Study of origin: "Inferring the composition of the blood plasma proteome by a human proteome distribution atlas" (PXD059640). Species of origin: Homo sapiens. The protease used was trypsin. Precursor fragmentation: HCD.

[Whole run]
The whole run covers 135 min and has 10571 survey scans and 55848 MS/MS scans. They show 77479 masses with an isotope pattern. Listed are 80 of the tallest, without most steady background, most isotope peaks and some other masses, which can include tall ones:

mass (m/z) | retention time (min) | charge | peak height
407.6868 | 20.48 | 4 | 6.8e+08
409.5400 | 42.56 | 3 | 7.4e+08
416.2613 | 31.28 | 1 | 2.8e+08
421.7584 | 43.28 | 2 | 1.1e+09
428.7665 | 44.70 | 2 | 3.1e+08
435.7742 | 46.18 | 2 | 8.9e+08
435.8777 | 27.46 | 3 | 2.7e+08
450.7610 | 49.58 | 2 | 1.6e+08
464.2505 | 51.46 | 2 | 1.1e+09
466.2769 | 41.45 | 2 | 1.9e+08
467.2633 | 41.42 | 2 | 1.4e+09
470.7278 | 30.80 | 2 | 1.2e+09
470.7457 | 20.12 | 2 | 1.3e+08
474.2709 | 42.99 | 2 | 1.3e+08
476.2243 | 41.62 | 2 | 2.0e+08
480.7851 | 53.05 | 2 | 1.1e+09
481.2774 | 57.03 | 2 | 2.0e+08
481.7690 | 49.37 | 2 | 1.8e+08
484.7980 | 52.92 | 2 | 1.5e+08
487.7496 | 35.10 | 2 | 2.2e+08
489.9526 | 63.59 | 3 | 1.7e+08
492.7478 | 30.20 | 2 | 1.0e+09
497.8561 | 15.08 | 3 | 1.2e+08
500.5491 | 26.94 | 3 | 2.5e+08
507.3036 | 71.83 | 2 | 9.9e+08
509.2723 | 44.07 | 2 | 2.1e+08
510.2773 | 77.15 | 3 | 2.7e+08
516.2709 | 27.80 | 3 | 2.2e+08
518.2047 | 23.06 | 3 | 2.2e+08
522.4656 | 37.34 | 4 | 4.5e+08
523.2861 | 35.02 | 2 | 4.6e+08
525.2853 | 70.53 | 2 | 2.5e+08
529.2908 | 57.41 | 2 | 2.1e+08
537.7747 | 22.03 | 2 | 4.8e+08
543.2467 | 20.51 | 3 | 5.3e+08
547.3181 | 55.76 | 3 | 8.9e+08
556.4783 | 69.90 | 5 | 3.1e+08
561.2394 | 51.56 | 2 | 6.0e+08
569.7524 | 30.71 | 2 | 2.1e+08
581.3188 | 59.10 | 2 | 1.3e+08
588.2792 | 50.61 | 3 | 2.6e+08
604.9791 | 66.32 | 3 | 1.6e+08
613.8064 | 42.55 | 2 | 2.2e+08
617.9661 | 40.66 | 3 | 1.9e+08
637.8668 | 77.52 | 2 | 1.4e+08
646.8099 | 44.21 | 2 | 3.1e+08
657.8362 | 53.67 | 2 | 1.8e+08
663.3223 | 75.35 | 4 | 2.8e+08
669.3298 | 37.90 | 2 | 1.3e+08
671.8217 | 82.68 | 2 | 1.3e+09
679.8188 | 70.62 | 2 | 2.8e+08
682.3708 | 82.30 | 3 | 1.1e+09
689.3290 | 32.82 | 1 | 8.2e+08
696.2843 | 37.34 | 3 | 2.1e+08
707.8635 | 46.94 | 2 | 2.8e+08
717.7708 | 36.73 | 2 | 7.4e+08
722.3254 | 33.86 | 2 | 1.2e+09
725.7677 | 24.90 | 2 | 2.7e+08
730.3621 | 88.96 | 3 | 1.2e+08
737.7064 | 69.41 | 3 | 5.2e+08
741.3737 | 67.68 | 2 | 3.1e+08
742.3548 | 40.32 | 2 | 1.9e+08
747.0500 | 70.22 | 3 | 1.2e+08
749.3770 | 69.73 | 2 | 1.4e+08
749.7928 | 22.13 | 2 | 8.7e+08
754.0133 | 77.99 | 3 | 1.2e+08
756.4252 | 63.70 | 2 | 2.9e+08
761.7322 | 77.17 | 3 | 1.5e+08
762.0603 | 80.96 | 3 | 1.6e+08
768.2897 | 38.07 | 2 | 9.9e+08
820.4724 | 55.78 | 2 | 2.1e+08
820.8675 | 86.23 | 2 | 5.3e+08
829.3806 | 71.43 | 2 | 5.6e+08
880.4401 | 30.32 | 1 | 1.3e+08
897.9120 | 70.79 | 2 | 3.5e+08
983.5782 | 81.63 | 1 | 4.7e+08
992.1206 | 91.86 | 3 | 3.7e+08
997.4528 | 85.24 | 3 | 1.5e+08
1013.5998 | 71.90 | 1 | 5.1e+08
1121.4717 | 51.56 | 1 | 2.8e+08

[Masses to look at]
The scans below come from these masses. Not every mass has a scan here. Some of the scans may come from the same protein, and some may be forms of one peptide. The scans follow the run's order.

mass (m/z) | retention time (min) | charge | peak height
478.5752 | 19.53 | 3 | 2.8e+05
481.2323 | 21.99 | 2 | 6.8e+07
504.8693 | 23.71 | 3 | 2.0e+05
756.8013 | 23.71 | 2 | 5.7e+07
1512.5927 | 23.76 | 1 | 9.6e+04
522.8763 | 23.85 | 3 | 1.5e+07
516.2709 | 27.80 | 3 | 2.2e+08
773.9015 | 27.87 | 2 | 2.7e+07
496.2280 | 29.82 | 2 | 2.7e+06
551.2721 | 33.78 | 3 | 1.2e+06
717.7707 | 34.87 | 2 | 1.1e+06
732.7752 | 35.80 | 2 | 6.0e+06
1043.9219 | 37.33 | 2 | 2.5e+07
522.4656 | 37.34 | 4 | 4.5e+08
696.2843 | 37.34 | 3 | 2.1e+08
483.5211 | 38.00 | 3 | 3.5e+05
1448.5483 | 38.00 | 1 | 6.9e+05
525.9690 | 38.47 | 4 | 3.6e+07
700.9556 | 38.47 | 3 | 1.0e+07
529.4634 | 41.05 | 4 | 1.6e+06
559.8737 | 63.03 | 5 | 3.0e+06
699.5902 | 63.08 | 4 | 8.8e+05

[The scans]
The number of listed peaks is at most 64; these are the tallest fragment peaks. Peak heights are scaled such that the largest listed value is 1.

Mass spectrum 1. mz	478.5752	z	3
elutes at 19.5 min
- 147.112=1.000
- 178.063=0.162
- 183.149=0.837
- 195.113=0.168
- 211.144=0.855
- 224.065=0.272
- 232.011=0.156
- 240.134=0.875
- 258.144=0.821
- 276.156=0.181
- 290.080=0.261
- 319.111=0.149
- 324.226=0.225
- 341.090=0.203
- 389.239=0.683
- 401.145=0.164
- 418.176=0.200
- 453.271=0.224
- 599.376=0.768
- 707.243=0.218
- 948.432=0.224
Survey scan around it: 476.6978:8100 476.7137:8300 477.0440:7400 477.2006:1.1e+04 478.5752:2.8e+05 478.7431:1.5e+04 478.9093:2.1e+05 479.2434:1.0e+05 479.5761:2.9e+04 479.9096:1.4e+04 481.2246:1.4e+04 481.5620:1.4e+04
Ions assigned:
147.11	y1 +K
276.16	y2 +E
389.24	y3 +L
599.38	y5 +PL
258.14	b2 +KE
418.18	b3 +C(+57.02)
707.24	b5 +C(+57.02)E
240.13	b2-H2O
401.15	b3-NH3
183.15	PL-CO internal
211.14	PL internal
290.08	EC(+57.02) internal
324.23	PLL internal
453.27	PLLE internal
Peptide call: KEC(+57.02)C(+57.02)EKPLLEK
P(correct): 99%
Close rivals: nothing close
Protein: Albumin (ALB, P02768)

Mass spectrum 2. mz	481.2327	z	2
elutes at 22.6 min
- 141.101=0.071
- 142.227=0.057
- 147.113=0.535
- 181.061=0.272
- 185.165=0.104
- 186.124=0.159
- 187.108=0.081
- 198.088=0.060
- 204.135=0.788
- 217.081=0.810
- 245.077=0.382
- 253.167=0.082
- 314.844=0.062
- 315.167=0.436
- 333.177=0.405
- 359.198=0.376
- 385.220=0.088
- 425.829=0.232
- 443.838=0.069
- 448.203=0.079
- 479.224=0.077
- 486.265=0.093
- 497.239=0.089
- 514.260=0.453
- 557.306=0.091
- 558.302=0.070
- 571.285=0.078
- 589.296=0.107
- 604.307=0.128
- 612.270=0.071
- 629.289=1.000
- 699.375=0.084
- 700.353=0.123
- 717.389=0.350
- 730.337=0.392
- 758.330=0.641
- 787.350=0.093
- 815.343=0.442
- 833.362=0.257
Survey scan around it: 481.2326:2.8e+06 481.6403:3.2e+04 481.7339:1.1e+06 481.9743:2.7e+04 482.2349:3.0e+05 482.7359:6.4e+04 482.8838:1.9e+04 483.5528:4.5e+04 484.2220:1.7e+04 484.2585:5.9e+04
Ions assigned:
147.11	y1 +K
204.14	y2 +G
333.18	y3 +E
448.20	y4 +D
604.31	y5 +R
717.39	y6 +L
359.20	y6++
245.08	b2 +DE
514.26	b4 +LR
629.29	b5 +D
758.33	b6 +E
186.12	y2-H2O
187.11	y2-NH3
315.17	y3-H2O
699.38	y6-H2O
497.24	b4-NH3
217.08	a2
486.27	a4
730.34	a6
385.22	LRD internal
Peptide call: DELRDEGK
P(correct): 99%
Close rivals: nothing close
Protein: Albumin (ALB, P02768)

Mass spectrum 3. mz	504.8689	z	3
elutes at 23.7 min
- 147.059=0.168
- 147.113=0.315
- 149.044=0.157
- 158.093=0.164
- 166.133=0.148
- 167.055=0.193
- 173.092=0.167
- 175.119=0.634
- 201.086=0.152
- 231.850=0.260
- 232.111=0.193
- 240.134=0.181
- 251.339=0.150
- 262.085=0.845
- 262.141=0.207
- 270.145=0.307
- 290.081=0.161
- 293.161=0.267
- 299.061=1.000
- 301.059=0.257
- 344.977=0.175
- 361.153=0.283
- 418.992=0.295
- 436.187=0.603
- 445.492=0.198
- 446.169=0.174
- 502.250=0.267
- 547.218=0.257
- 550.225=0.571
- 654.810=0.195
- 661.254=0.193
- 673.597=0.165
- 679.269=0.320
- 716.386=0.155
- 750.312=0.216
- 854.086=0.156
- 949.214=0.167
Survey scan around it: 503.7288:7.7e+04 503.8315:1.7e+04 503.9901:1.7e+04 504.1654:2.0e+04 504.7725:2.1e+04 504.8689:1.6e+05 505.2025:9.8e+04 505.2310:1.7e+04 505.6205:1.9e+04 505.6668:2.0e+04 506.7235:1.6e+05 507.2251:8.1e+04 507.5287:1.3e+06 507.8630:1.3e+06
Ions assigned:
147.11	y1 +K
262.14	y2 +D
436.19	y3 +C(+71.04)
550.23	y4 +N
679.27	y5 +E
750.31	y6 +A
262.09	b2 +TC(+57.02)
361.15	b3 +V
547.22	b5 +AD
661.25	y5-H2O
446.17	C(+57.02)VAD internal
Peptide call: TC(+57.02)VADESAENC(+71.04)DK
P(correct): 90%
Close rivals: nothing close
Protein: Albumin (ALB, P02768)

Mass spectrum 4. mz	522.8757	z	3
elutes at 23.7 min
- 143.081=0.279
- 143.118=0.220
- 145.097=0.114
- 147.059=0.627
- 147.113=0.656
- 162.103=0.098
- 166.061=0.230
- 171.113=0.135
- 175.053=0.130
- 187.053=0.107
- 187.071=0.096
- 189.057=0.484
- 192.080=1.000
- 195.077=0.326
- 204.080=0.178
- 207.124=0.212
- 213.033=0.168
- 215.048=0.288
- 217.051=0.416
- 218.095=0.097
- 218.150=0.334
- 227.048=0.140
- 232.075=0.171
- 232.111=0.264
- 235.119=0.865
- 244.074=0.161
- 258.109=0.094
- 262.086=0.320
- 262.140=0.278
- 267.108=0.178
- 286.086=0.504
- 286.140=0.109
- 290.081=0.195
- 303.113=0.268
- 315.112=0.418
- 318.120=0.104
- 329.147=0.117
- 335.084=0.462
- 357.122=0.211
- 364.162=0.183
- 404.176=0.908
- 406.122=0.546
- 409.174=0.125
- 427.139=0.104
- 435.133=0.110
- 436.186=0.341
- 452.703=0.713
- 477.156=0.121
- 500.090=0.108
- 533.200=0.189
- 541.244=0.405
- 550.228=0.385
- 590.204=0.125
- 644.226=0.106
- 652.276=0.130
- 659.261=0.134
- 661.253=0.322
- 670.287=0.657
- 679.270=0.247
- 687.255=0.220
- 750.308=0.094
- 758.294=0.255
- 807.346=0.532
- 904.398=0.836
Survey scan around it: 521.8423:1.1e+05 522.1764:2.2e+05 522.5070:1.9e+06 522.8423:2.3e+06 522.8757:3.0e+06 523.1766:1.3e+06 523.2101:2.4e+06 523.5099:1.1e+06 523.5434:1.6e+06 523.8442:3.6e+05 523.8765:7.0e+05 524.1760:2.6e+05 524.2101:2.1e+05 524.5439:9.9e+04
Ions assigned:
147.11	y1 +K
218.15	y2 +A
541.24	y4 +C(+57.02)Y
670.29	y5 +E
807.35	y6 +H
404.18	y6++
904.40	y7 +P
452.70	y7++
335.08	b2 +C(+71.04)C(+57.02)
406.12	b3 +A
477.16	b4 +A
652.28	y5-H2O
147.06	a1
258.11	AAD internal
303.11	C(+57.02)AA internal
329.15	AAAD internal
364.16	PHE internal
427.14	HEC(+57.02) internal
590.20	HEC(+57.02)Y internal
687.26	PHEC(+57.02)Y internal
758.29	PHEC(+57.02)YA internal
Peptide call: C(+71.04)C(+57.02)AAADPHEC(+57.02)YAK
P(correct): 75%
Close rivals: nothing close
Protein: Albumin (ALB, P02768), if the peptide is right

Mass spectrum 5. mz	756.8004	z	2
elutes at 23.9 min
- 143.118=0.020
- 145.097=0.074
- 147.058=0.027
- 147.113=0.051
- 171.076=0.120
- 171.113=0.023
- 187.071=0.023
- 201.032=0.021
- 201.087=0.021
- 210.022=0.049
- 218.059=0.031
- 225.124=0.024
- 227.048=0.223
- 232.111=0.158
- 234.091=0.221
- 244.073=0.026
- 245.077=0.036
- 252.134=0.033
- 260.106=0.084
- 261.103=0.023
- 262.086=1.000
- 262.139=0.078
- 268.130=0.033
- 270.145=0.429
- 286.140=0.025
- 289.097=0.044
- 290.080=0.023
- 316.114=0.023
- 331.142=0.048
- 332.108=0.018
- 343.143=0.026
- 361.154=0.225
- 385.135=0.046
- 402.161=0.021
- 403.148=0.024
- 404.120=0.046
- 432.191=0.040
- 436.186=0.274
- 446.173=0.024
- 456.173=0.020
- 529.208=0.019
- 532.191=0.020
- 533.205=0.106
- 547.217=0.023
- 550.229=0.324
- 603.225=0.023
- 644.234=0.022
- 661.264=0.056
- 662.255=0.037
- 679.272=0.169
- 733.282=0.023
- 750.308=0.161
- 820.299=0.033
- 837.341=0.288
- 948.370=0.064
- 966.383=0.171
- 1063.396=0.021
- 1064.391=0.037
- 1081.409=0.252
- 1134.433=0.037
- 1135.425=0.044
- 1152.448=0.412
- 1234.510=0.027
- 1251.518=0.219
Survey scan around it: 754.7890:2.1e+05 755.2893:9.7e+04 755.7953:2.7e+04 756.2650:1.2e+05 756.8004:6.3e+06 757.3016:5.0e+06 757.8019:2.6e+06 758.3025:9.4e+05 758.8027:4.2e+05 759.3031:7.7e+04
Same neutral mass as scan 3, in a different charge state and at about the same time. Recurring here: that scan's b3, b5, y1, y2, y3, y4, y5 and y6.
Ions assigned:
147.11	y1 +K
262.14	y2 +D
436.19	y3 +C(+71.04)
550.23	y4 +N
679.27	y5 +E
750.31	y6 +A
837.34	y7 +S
966.38	y8 +E
1081.41	y9 +D
1152.45	y10 +A
1251.52	y11 +V
262.09	b2 +TC(+57.02)
361.15	b3 +V
432.19	b4 +A
547.22	b5 +D
533.21	y4-NH3
661.26	y5-H2O
733.28	y6-NH3
948.37	y8-H2O
1063.40	y9-H2O
1064.39	y9-NH3
1134.43	y10-H2O
1135.43	y10-NH3
244.07	b2-H2O
343.14	b3-H2O
529.21	b5-H2O
234.09	a2
143.12	VA-CO internal
171.11	VA internal
187.07	AD internal
201.09	AE internal
232.11	C(+57.02)V-CO internal
245.08	DE internal
260.11	C(+57.02)V internal
261.10	NC(+71.04)-CO internal
286.14	VAD internal
289.10	NC(+71.04) internal
290.08	C(+71.04)D internal
316.11	ADE internal
331.14	C(+57.02)VA internal
332.11	DES internal
402.16	SAEN internal
403.15	ADES internal
404.12	NC(+71.04)D internal
446.17	C(+57.02)VAD internal
Peptide call: TC(+57.02)VADESAENC(+71.04)DK
P(correct): 90%
Close rivals: nothing close
Protein: Albumin (ALB, P02768)

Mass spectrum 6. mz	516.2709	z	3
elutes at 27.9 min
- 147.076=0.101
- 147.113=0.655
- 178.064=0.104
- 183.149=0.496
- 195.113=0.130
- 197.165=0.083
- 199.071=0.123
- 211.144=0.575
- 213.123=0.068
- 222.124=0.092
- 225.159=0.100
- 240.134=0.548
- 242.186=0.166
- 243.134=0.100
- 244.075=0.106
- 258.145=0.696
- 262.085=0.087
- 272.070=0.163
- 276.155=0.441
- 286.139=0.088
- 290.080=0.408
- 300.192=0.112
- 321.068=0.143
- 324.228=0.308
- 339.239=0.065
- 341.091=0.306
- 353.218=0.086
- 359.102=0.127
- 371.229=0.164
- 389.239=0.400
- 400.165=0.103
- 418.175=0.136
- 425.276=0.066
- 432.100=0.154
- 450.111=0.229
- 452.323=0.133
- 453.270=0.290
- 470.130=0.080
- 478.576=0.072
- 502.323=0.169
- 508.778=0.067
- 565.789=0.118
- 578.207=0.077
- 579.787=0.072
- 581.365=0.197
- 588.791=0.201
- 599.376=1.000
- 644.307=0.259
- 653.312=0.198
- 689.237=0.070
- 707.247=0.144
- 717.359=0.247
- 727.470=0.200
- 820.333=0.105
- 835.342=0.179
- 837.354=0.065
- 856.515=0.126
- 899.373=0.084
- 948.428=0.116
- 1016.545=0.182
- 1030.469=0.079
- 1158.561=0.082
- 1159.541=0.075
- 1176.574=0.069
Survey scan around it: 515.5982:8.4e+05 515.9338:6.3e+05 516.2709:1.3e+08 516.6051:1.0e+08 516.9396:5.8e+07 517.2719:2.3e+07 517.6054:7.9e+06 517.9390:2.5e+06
Compared with scan 1, this peptide measures about 113.09 Da heavier. The peaks in common include scan 1's y1, y2, y3 and y5. Shifted by that mass: that scan's b2 to 371.23 (b3 here), b5 to 820.33 (b6 here).
Ions assigned:
147.11	y1 +K
276.16	y2 +E
389.24	y3 +L
502.32	y4 +L
599.38	y5 +P
300.19	y5++
727.47	y6 +K
856.52	y7 +E
1016.55	y8 +C(+57.02)
508.78	y8++
1176.57	y9 +C(+57.02)
588.79	y9++
653.31	y10++ +E
717.36	y11++ +K
478.58	y11+++
242.19	b2 +LK
371.23	b3 +E
820.33	b6 +C(+57.02)C(+57.02)E
948.43	b7 +K
1158.56	b9 +PL
579.79	b9++
258.15	y2-H2O
581.37	y5-H2O
1159.54	y9-NH3
644.31	y10-H2O++
225.16	b2-NH3
353.22	b3-H2O
183.15	PL-CO internal
211.14	PL internal
243.13	LE internal
262.09	EC(+57.02)-CO internal
272.07	EC(+57.02)-H2O internal
290.08	EC(+57.02) internal
321.07	C(+57.02)C(+57.02) internal
324.23	PLL internal
339.24	KPL internal
400.17	KEC(+57.02)-H2O internal
418.18	KEC(+57.02) internal
432.10	EC(+57.02)C(+57.02)-H2O internal
450.11	EC(+57.02)C(+57.02) internal
452.32	KPLL internal
453.27	PLLE internal
578.21	KEC(+57.02)C(+57.02) internal
Peptide call: LKEC(+57.02)C(+57.02)EKPLLEK
P(correct): 99%
Close rivals: nothing close
Protein: Albumin (ALB, P02768)

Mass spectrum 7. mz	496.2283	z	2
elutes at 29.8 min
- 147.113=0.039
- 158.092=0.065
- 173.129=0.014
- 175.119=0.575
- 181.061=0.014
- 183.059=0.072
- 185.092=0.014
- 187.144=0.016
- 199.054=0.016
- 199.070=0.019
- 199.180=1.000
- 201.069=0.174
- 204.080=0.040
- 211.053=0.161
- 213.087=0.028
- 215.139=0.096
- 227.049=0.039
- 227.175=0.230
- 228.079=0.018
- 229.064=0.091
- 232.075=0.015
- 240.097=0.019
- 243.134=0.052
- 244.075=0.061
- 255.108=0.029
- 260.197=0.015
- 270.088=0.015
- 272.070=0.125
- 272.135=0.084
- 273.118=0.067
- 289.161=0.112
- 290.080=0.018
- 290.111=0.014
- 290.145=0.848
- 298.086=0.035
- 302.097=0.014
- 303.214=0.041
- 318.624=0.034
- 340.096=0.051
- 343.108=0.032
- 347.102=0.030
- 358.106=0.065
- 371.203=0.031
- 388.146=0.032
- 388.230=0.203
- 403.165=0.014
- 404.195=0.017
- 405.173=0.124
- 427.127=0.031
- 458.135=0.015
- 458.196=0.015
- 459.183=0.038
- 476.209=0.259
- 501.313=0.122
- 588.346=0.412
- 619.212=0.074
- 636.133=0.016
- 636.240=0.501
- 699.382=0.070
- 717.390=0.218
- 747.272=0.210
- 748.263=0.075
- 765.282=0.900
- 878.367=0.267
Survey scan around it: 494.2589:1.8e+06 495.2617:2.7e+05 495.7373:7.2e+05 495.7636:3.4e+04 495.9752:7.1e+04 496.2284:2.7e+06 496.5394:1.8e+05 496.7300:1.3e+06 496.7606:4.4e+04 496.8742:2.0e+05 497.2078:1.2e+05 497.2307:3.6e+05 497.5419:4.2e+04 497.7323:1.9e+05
Ions assigned:
175.12	y1 +R
290.15	y2 +D
405.17	y3 +D
476.21	y4 +A
636.24	y5 +C(+57.02)
318.62	y5++
765.28	y6 +E
878.37	y7 +L
227.18	b2 +LL
158.09	y1-NH3
272.14	y2-H2O
273.12	y2-NH3
388.15	y3-NH3
458.20	y4-H2O
459.18	y4-NH3
619.21	y5-NH3
747.27	y6-H2O
748.26	y6-NH3
199.18	a2
204.08	C(+57.02)A-CO internal
215.14	LE-CO internal
232.08	C(+57.02)A internal
243.13	LE internal
272.07	EC(+57.02)-H2O internal
290.08	EC(+57.02) internal
302.10	ADD internal
347.10	C(+57.02)AD internal
403.17	LEC(+57.02) internal
Peptide call: LLEC(+57.02)ADDR
P(correct): 99%
Close rivals: nothing close
Protein: Albumin (ALB, P02768)

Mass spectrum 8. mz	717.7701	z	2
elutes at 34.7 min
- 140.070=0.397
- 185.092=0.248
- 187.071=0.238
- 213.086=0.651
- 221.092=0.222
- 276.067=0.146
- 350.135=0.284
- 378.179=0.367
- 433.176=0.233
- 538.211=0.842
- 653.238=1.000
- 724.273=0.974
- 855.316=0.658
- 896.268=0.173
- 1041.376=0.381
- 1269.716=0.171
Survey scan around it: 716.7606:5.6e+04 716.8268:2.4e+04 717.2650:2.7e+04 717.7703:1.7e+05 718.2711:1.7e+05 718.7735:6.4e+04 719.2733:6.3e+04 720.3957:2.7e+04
Ions assigned:
378.18	y3 +C(+57.02)AK
538.21	y4 +C(+57.02)
653.24	y5 +D
724.27	y6 +A
855.32	y7 +M
1041.38	y9 +GE
213.09	b2-H2O
433.18	b4-H2O
187.07	GE internal
221.09	YG internal
350.14	YGE internal
Peptide call: ETYGEMADC(+57.02)C(+57.02)AK
P(correct): 99%
Close rivals: nothing close
Protein: Albumin (ALB, P02768)

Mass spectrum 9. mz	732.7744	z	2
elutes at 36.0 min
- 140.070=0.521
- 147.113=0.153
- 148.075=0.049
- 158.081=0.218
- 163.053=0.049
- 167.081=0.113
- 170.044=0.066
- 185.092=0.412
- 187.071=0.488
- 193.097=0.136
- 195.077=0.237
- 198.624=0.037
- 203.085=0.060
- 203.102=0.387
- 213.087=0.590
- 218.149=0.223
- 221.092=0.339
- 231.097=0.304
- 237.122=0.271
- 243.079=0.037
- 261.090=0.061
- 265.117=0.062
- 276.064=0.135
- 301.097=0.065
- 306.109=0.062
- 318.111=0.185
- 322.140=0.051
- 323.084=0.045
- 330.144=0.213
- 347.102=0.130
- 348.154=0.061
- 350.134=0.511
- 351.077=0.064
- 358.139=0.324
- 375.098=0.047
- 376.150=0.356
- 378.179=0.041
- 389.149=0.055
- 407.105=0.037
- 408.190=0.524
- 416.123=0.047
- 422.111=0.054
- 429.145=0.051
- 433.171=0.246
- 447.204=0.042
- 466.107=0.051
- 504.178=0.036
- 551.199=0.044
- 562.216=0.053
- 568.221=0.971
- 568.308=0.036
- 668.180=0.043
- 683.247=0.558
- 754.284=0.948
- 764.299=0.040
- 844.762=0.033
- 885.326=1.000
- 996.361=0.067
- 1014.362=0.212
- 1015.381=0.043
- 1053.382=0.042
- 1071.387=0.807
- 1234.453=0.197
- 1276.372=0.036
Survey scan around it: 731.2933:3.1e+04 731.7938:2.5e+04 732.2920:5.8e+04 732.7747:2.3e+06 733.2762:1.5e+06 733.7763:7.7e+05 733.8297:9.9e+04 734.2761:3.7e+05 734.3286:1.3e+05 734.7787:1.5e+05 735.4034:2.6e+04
Ions assigned: none
Peptide call: no reliable match

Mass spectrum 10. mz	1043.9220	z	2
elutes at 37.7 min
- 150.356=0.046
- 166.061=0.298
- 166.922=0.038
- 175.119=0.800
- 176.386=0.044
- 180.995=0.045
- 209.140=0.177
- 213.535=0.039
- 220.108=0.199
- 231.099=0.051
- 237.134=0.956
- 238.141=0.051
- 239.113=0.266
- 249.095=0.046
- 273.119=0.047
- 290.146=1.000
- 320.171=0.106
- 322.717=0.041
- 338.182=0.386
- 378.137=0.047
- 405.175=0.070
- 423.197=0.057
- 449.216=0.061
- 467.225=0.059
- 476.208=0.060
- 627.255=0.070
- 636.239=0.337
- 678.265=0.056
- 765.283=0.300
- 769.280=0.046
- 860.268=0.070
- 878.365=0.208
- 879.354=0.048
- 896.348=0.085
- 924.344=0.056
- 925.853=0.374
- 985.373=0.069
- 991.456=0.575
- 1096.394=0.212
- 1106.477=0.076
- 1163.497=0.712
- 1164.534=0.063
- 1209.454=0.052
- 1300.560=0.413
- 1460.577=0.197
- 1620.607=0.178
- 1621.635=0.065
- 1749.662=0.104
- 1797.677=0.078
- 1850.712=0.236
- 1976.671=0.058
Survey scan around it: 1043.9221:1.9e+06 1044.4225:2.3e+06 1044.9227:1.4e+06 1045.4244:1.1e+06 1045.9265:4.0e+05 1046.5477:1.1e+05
Against scan 7, this peptide measures about 1095.39 Da heavier. The peaks in common include scan 7's y1, y2, y3, y4, y5, y6 and y7.
Ions assigned:
175.12	y1 +R
290.15	y2 +D
405.18	y3 +D
476.21	y4 +A
636.24	y5 +C(+57.02)
765.28	y6 +E
878.37	y7 +L
991.46	y8 +L
1106.48	y9 +D
1163.50	y10 +G
1300.56	y11 +H
1460.58	y12 +C(+57.02)
1620.61	y13 +C(+57.02)
1749.66	y14 +E
1850.71	y15 +T
925.85	y15++
237.13	b2 +VH
338.18	b3 +T
467.23	b4 +E
627.26	b5 +C(+57.02)
924.34	b7 +C(+57.02)H
1096.39	b9 +GD
273.12	y2-NH3
985.37	y16-H2O++
320.17	b3-H2O
449.22	b4-H2O
769.28	b6-H2O
209.14	a2
896.35	a7
231.10	TE internal
239.11	HT internal
423.20	HGDL internal
238.14	b2 iso1
Peptide call: VHTEC(+57.02)C(+57.02)HGDLLEC(+57.02)ADDR
P(correct): 99%
Close rivals: nothing close
Protein: Albumin (ALB, P02768)

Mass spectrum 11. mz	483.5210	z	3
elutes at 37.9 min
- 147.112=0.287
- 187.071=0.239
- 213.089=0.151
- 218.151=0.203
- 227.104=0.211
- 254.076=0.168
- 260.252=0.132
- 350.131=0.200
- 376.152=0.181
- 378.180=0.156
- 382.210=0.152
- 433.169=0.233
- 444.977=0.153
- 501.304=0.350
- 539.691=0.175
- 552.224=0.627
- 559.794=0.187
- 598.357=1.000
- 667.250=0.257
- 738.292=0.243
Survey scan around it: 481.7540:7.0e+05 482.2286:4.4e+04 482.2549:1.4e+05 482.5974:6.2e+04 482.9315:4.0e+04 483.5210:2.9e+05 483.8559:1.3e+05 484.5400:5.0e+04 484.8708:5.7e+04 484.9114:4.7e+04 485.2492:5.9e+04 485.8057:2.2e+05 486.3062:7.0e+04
Compared with scan 8, this peptide measures about 14.02 Da heavier. Recurring here: that scan's y3. Moved by the same mass: scan 8's y4 to 552.22, y5 to 667.25, y6 to 738.29.
Ions assigned:
147.11	y1 +K
218.15	y2 +A
378.18	y3 +C(+57.02)
552.22	y4 +C(+71.04)
667.25	y5 +D
738.29	y6 +A
213.09	b2-H2O
376.15	b3-H2O
433.17	b4-H2O
187.07	GE internal
Peptide call: ETYGEMADC(+71.04)C(+57.02)AK
P(correct): 90%
Close rivals: nothing close
Protein: Albumin (ALB, P02768)

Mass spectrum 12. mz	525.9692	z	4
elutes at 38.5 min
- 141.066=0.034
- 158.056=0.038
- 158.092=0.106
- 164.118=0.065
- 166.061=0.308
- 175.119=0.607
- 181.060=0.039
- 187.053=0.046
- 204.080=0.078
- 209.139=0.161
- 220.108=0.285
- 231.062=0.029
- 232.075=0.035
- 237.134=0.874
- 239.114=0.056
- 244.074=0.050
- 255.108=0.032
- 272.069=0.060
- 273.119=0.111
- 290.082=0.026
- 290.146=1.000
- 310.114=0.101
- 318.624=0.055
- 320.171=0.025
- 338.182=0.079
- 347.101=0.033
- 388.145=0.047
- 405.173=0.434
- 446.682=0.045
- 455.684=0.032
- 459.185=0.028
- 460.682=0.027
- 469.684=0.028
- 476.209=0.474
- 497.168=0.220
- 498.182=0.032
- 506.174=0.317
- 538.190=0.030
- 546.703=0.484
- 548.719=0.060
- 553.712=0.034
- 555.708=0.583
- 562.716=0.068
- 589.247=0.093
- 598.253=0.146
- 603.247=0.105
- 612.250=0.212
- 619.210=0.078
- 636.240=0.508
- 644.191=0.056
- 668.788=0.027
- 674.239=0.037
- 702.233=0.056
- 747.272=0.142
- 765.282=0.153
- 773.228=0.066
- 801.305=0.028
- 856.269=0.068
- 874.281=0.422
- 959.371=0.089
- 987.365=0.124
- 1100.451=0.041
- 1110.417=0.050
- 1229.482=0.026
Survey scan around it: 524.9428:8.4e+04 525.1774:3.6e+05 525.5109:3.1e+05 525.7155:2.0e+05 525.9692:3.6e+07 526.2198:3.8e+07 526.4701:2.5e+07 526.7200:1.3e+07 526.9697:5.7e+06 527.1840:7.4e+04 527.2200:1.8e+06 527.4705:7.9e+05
Compared with scan 10, this peptide measures about 14.02 Da heavier. Recurring here: scan 10's b2, b3, y1, y2, y3, y4, y5 and y6. Shifted by that mass: that scan's b9 to 1110.42.
Ions assigned:
175.12	y1 +R
290.15	y2 +D
405.17	y3 +D
476.21	y4 +A
636.24	y5 +C(+57.02)
318.62	y5++
765.28	y6 +E
237.13	b2 +VH
338.18	b3 +T
801.31	b6 +EC(+57.02)C(+71.04)
469.68	b7++ +H
1110.42	b9 +GD
555.71	b9++
612.25	b10++ +L
668.79	b11++ +L
158.09	y1-NH3
273.12	y2-NH3
388.15	y3-NH3
459.19	y4-NH3
619.21	y5-NH3
310.11	y5-NH3++
747.27	y6-H2O
320.17	b3-H2O
460.68	b7-H2O++
546.70	b9-H2O++
603.25	b10-H2O++
209.14	a2
204.08	C(+57.02)A-CO internal
231.06	DD internal
232.08	C(+57.02)A internal
239.11	HT internal
272.07	EC(+57.02)-H2O internal
290.08	EC(+57.02) internal
347.10	C(+57.02)AD internal
Peptide call: VHTEC(+57.02)C(+71.04)HGDLLEC(+57.02)ADDR
P(correct): 75%
Close rivals: nothing close
Protein: Albumin (ALB, P02768), if the peptide is right

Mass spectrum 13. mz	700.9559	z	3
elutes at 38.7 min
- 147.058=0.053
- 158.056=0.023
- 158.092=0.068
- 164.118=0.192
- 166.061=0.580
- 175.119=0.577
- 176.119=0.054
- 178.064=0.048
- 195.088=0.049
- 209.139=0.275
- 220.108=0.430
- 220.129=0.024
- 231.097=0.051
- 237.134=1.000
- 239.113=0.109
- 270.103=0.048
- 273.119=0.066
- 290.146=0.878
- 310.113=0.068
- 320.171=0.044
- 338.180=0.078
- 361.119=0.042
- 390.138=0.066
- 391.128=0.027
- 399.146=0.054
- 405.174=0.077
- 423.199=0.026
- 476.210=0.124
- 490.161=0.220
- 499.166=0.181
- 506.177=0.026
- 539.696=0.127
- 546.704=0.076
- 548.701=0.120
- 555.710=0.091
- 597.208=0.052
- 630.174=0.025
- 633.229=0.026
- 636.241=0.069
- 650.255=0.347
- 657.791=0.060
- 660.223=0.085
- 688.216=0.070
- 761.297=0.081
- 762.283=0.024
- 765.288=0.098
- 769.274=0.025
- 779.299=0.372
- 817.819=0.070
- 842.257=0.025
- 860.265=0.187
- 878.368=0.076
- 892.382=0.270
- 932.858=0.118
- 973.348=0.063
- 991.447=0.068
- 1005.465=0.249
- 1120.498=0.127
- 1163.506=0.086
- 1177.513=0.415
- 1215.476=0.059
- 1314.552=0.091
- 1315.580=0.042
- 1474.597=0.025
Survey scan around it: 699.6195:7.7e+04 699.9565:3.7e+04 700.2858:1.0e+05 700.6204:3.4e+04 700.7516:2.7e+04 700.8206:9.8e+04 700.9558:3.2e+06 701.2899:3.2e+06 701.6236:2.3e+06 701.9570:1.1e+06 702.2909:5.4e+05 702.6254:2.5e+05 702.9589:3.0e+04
Compared with scan 10, the neutral mass is about 14.02 Da heavier. Recurring here: that scan's b2, b3, y1, y2, y3 and y4. Moved by the same mass: scan 10's y5 to 650.26, y6 to 779.30, y7 to 892.38, y8 to 1005.47, y9 to 1120.50.
Ions assigned:
175.12	y1 +R
290.15	y2 +D
405.17	y3 +D
476.21	y4 +A
650.26	y5 +C(+71.04)
779.30	y6 +E
892.38	y7 +L
1005.47	y8 +L
1120.50	y9 +D
1177.51	y10 +G
657.79	y11++ +H
1474.60	y12 +C(+57.02)
817.82	y13++ +C(+57.02)
932.86	y15++ +TE
237.13	b2 +VH
338.18	b3 +T
548.70	b9++
158.09	y1-NH3
273.12	y2-NH3
633.23	y5-NH3
320.17	b3-H2O
769.27	b6-H2O
539.70	b9-H2O++
209.14	a2
195.09	HG internal
231.10	TE internal
239.11	HT internal
310.11	HGD internal
361.12	C(+71.04)AD internal
391.13	TEC(+57.02) internal
423.20	HGDL internal
490.16	EC(+71.04)AD internal
Peptide call: VHTEC(+57.02)C(+57.02)HGDLLEC(+71.04)ADDR
P(correct): 90%
Close rivals: nothing close
Protein: Albumin (ALB, P02768)

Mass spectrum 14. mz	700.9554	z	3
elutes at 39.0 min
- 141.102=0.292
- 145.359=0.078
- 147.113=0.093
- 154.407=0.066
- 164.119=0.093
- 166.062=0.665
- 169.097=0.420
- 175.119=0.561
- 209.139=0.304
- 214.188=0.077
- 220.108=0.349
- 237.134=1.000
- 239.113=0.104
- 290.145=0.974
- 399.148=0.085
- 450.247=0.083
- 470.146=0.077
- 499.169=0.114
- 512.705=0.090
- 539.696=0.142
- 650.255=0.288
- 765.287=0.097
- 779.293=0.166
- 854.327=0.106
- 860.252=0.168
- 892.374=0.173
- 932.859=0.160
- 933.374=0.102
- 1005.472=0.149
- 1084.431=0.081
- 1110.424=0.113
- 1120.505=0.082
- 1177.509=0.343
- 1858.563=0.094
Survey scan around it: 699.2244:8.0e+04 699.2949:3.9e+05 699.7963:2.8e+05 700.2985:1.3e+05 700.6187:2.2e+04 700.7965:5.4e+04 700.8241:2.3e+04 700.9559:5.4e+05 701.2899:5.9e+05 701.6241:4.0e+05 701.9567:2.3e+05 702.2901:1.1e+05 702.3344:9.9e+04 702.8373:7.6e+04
Ions assigned: none
Peptide call: no confident match

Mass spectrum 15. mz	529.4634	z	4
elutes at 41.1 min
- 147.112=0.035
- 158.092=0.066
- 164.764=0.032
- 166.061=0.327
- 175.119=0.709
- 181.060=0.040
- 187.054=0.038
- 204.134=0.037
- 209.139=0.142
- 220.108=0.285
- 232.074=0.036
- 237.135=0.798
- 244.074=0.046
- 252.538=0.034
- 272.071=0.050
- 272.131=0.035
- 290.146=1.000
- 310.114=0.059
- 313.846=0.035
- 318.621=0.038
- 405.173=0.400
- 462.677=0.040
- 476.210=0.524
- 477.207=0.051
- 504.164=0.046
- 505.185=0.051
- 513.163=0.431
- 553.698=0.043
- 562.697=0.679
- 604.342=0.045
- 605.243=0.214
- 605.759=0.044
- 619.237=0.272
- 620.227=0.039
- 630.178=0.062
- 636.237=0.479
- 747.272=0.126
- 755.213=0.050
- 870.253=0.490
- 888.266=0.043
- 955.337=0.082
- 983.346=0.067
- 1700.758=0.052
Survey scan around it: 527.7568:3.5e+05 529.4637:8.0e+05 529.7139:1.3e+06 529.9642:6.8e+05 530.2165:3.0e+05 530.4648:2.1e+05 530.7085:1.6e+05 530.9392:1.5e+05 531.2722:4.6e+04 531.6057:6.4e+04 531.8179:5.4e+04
Compared with scan 10, the neutral mass is about 28.00 Da heavier. The peaks in common include scan 10's b2, y1, y2, y3, y4 and y5.
Ions assigned:
175.12	y1 +R
290.15	y2 +D
405.17	y3 +D
476.21	y4 +A
636.24	y5 +C(+57.02)
318.62	y5++
237.14	b2 +VH
505.19	b8++
562.70	b9++ +D
619.24	b10++ +L
158.09	y1-NH3
310.11	y5-NH3++
747.27	y6-H2O
477.21	b4-H2O
209.14	a2
232.07	C(+57.02)A internal
Peptide call: VHT(+27.99)EC(+57.02)C(+57.02)HGDLLEC(+57.02)ADDR
P(correct): 80%
Close rivals: nothing close
Protein: Albumin (ALB, P02768), if the peptide is right

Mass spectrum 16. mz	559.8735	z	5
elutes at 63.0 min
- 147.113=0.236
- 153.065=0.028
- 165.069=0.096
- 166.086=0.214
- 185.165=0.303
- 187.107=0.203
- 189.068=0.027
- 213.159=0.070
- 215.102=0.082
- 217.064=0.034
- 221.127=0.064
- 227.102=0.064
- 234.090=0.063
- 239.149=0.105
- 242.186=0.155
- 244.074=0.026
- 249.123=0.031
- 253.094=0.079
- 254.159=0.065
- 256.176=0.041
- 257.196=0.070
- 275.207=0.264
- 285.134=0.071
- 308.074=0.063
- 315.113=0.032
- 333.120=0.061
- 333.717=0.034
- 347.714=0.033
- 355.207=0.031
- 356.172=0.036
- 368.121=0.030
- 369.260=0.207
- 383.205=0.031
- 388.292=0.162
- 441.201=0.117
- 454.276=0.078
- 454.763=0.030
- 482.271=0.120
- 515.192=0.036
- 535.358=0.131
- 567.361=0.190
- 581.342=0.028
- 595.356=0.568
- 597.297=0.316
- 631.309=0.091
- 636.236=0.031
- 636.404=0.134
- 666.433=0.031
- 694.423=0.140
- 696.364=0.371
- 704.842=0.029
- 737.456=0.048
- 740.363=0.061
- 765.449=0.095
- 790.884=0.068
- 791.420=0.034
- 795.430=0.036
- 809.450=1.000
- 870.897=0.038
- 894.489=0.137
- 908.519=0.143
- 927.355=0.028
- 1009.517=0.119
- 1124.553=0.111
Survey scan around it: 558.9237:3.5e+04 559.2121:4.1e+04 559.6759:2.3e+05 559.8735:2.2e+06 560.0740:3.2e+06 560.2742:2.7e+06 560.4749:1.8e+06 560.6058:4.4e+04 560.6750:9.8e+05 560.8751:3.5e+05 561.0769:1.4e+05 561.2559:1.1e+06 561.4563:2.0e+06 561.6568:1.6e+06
Ions assigned:
147.11	y1 +K
275.21	y2 +K
388.29	y3 +L
535.36	y4 +F
636.40	y5 +T
765.45	y6 +E
894.49	y7 +E
1009.52	y8 +N(+0.98)
1124.55	y9 +D
631.31	y10++ +H
704.84	y11++ +F
740.36	y12++ +A
790.88	y13++ +T
870.90	y14++ +C(+57.02)
213.16	b2 +LV
369.26	b3 +R
595.36	b5 +PE
694.42	b6 +V
347.71	b6++
809.45	b7 +D
908.52	b8 +V
454.76	b8++
257.20	y2-H2O
185.17	a2
567.36	a5
666.43	a6
187.11	VD-CO internal
215.10	VD internal
221.13	TF-CO internal
227.10	PE internal
242.19	LK internal
249.12	TF internal
253.09	HD internal
254.16	RP internal
256.18	VR internal
285.13	FH internal
308.07	M(+15.99)C(+57.02) internal
315.11	C(+57.02)TA-H2O internal
333.12	C(+57.02)TA internal
356.17	AFH internal
368.12	HDN(+0.98) internal
383.21	RPE internal
482.27	VRPE internal
515.19	FHDN(+0.98) internal
Peptide call: LVRPEVDVM(+15.99)C(+57.02)TAFHDN(+0.98)EETFLKK
P(correct): 99%
Close rivals: nothing close
Protein: Albumin (ALB, P02768)

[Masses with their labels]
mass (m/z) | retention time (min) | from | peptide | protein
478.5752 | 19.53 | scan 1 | KEC(+57.02)C(+57.02)EKPLLEK | ALB
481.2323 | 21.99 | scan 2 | DELRDEGK | ALB
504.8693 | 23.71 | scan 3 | TC(+57.02)VADESAENC(+71.04)DK | ALB
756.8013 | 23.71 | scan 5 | TC(+57.02)VADESAENC(+71.04)DK | ALB
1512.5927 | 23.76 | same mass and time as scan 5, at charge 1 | TC(+57.02)VADESAENC(+71.04)DK | ALB
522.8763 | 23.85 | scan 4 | C(+71.04)C(+57.02)AAADPHEC(+57.02)YAK (uncertain) | ALB, if the peptide is right
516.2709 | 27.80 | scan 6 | LKEC(+57.02)C(+57.02)EKPLLEK | ALB
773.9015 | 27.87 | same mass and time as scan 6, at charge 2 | LKEC(+57.02)C(+57.02)EKPLLEK | ALB
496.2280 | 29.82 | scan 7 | LLEC(+57.02)ADDR | ALB
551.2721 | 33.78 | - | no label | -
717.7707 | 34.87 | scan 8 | ETYGEMADC(+57.02)C(+57.02)AK | ALB
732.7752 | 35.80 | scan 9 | no label | -
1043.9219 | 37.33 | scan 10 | VHTEC(+57.02)C(+57.02)HGDLLEC(+57.02)ADDR | ALB
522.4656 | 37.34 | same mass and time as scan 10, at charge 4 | VHTEC(+57.02)C(+57.02)HGDLLEC(+57.02)ADDR | ALB
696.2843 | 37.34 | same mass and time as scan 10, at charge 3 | VHTEC(+57.02)C(+57.02)HGDLLEC(+57.02)ADDR | ALB
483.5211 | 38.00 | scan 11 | ETYGEMADC(+71.04)C(+57.02)AK | ALB
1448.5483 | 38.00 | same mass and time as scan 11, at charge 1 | ETYGEMADC(+71.04)C(+57.02)AK | ALB
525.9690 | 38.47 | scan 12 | VHTEC(+57.02)C(+71.04)HGDLLEC(+57.02)ADDR (uncertain) | ALB, if the peptide is right
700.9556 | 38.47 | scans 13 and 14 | VHTEC(+57.02)C(+57.02)HGDLLEC(+71.04)ADDR | ALB
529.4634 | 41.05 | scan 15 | VHT(+27.99)EC(+57.02)C(+57.02)HGDLLEC(+57.02)ADDR (uncertain) | ALB, if the peptide is right
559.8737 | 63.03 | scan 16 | LVRPEVDVM(+15.99)C(+57.02)TAFHDN(+0.98)EETFLKK | ALB
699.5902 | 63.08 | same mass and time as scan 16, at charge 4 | LVRPEVDVM(+15.99)C(+57.02)TAFHDN(+0.98)EETFLKK | ALB

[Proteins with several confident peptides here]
- Scans 1, 2, 3, 5, 6, 7, 8, 10, 11, 13 and 16: 8 peptides of Albumin (ALB, P02768). These scans cover residues 76-88, 106-117, 139-161, 207-214, 265-281 and 299-310 of its 609 residues. Scans 4, 12 and 15 may belong here too.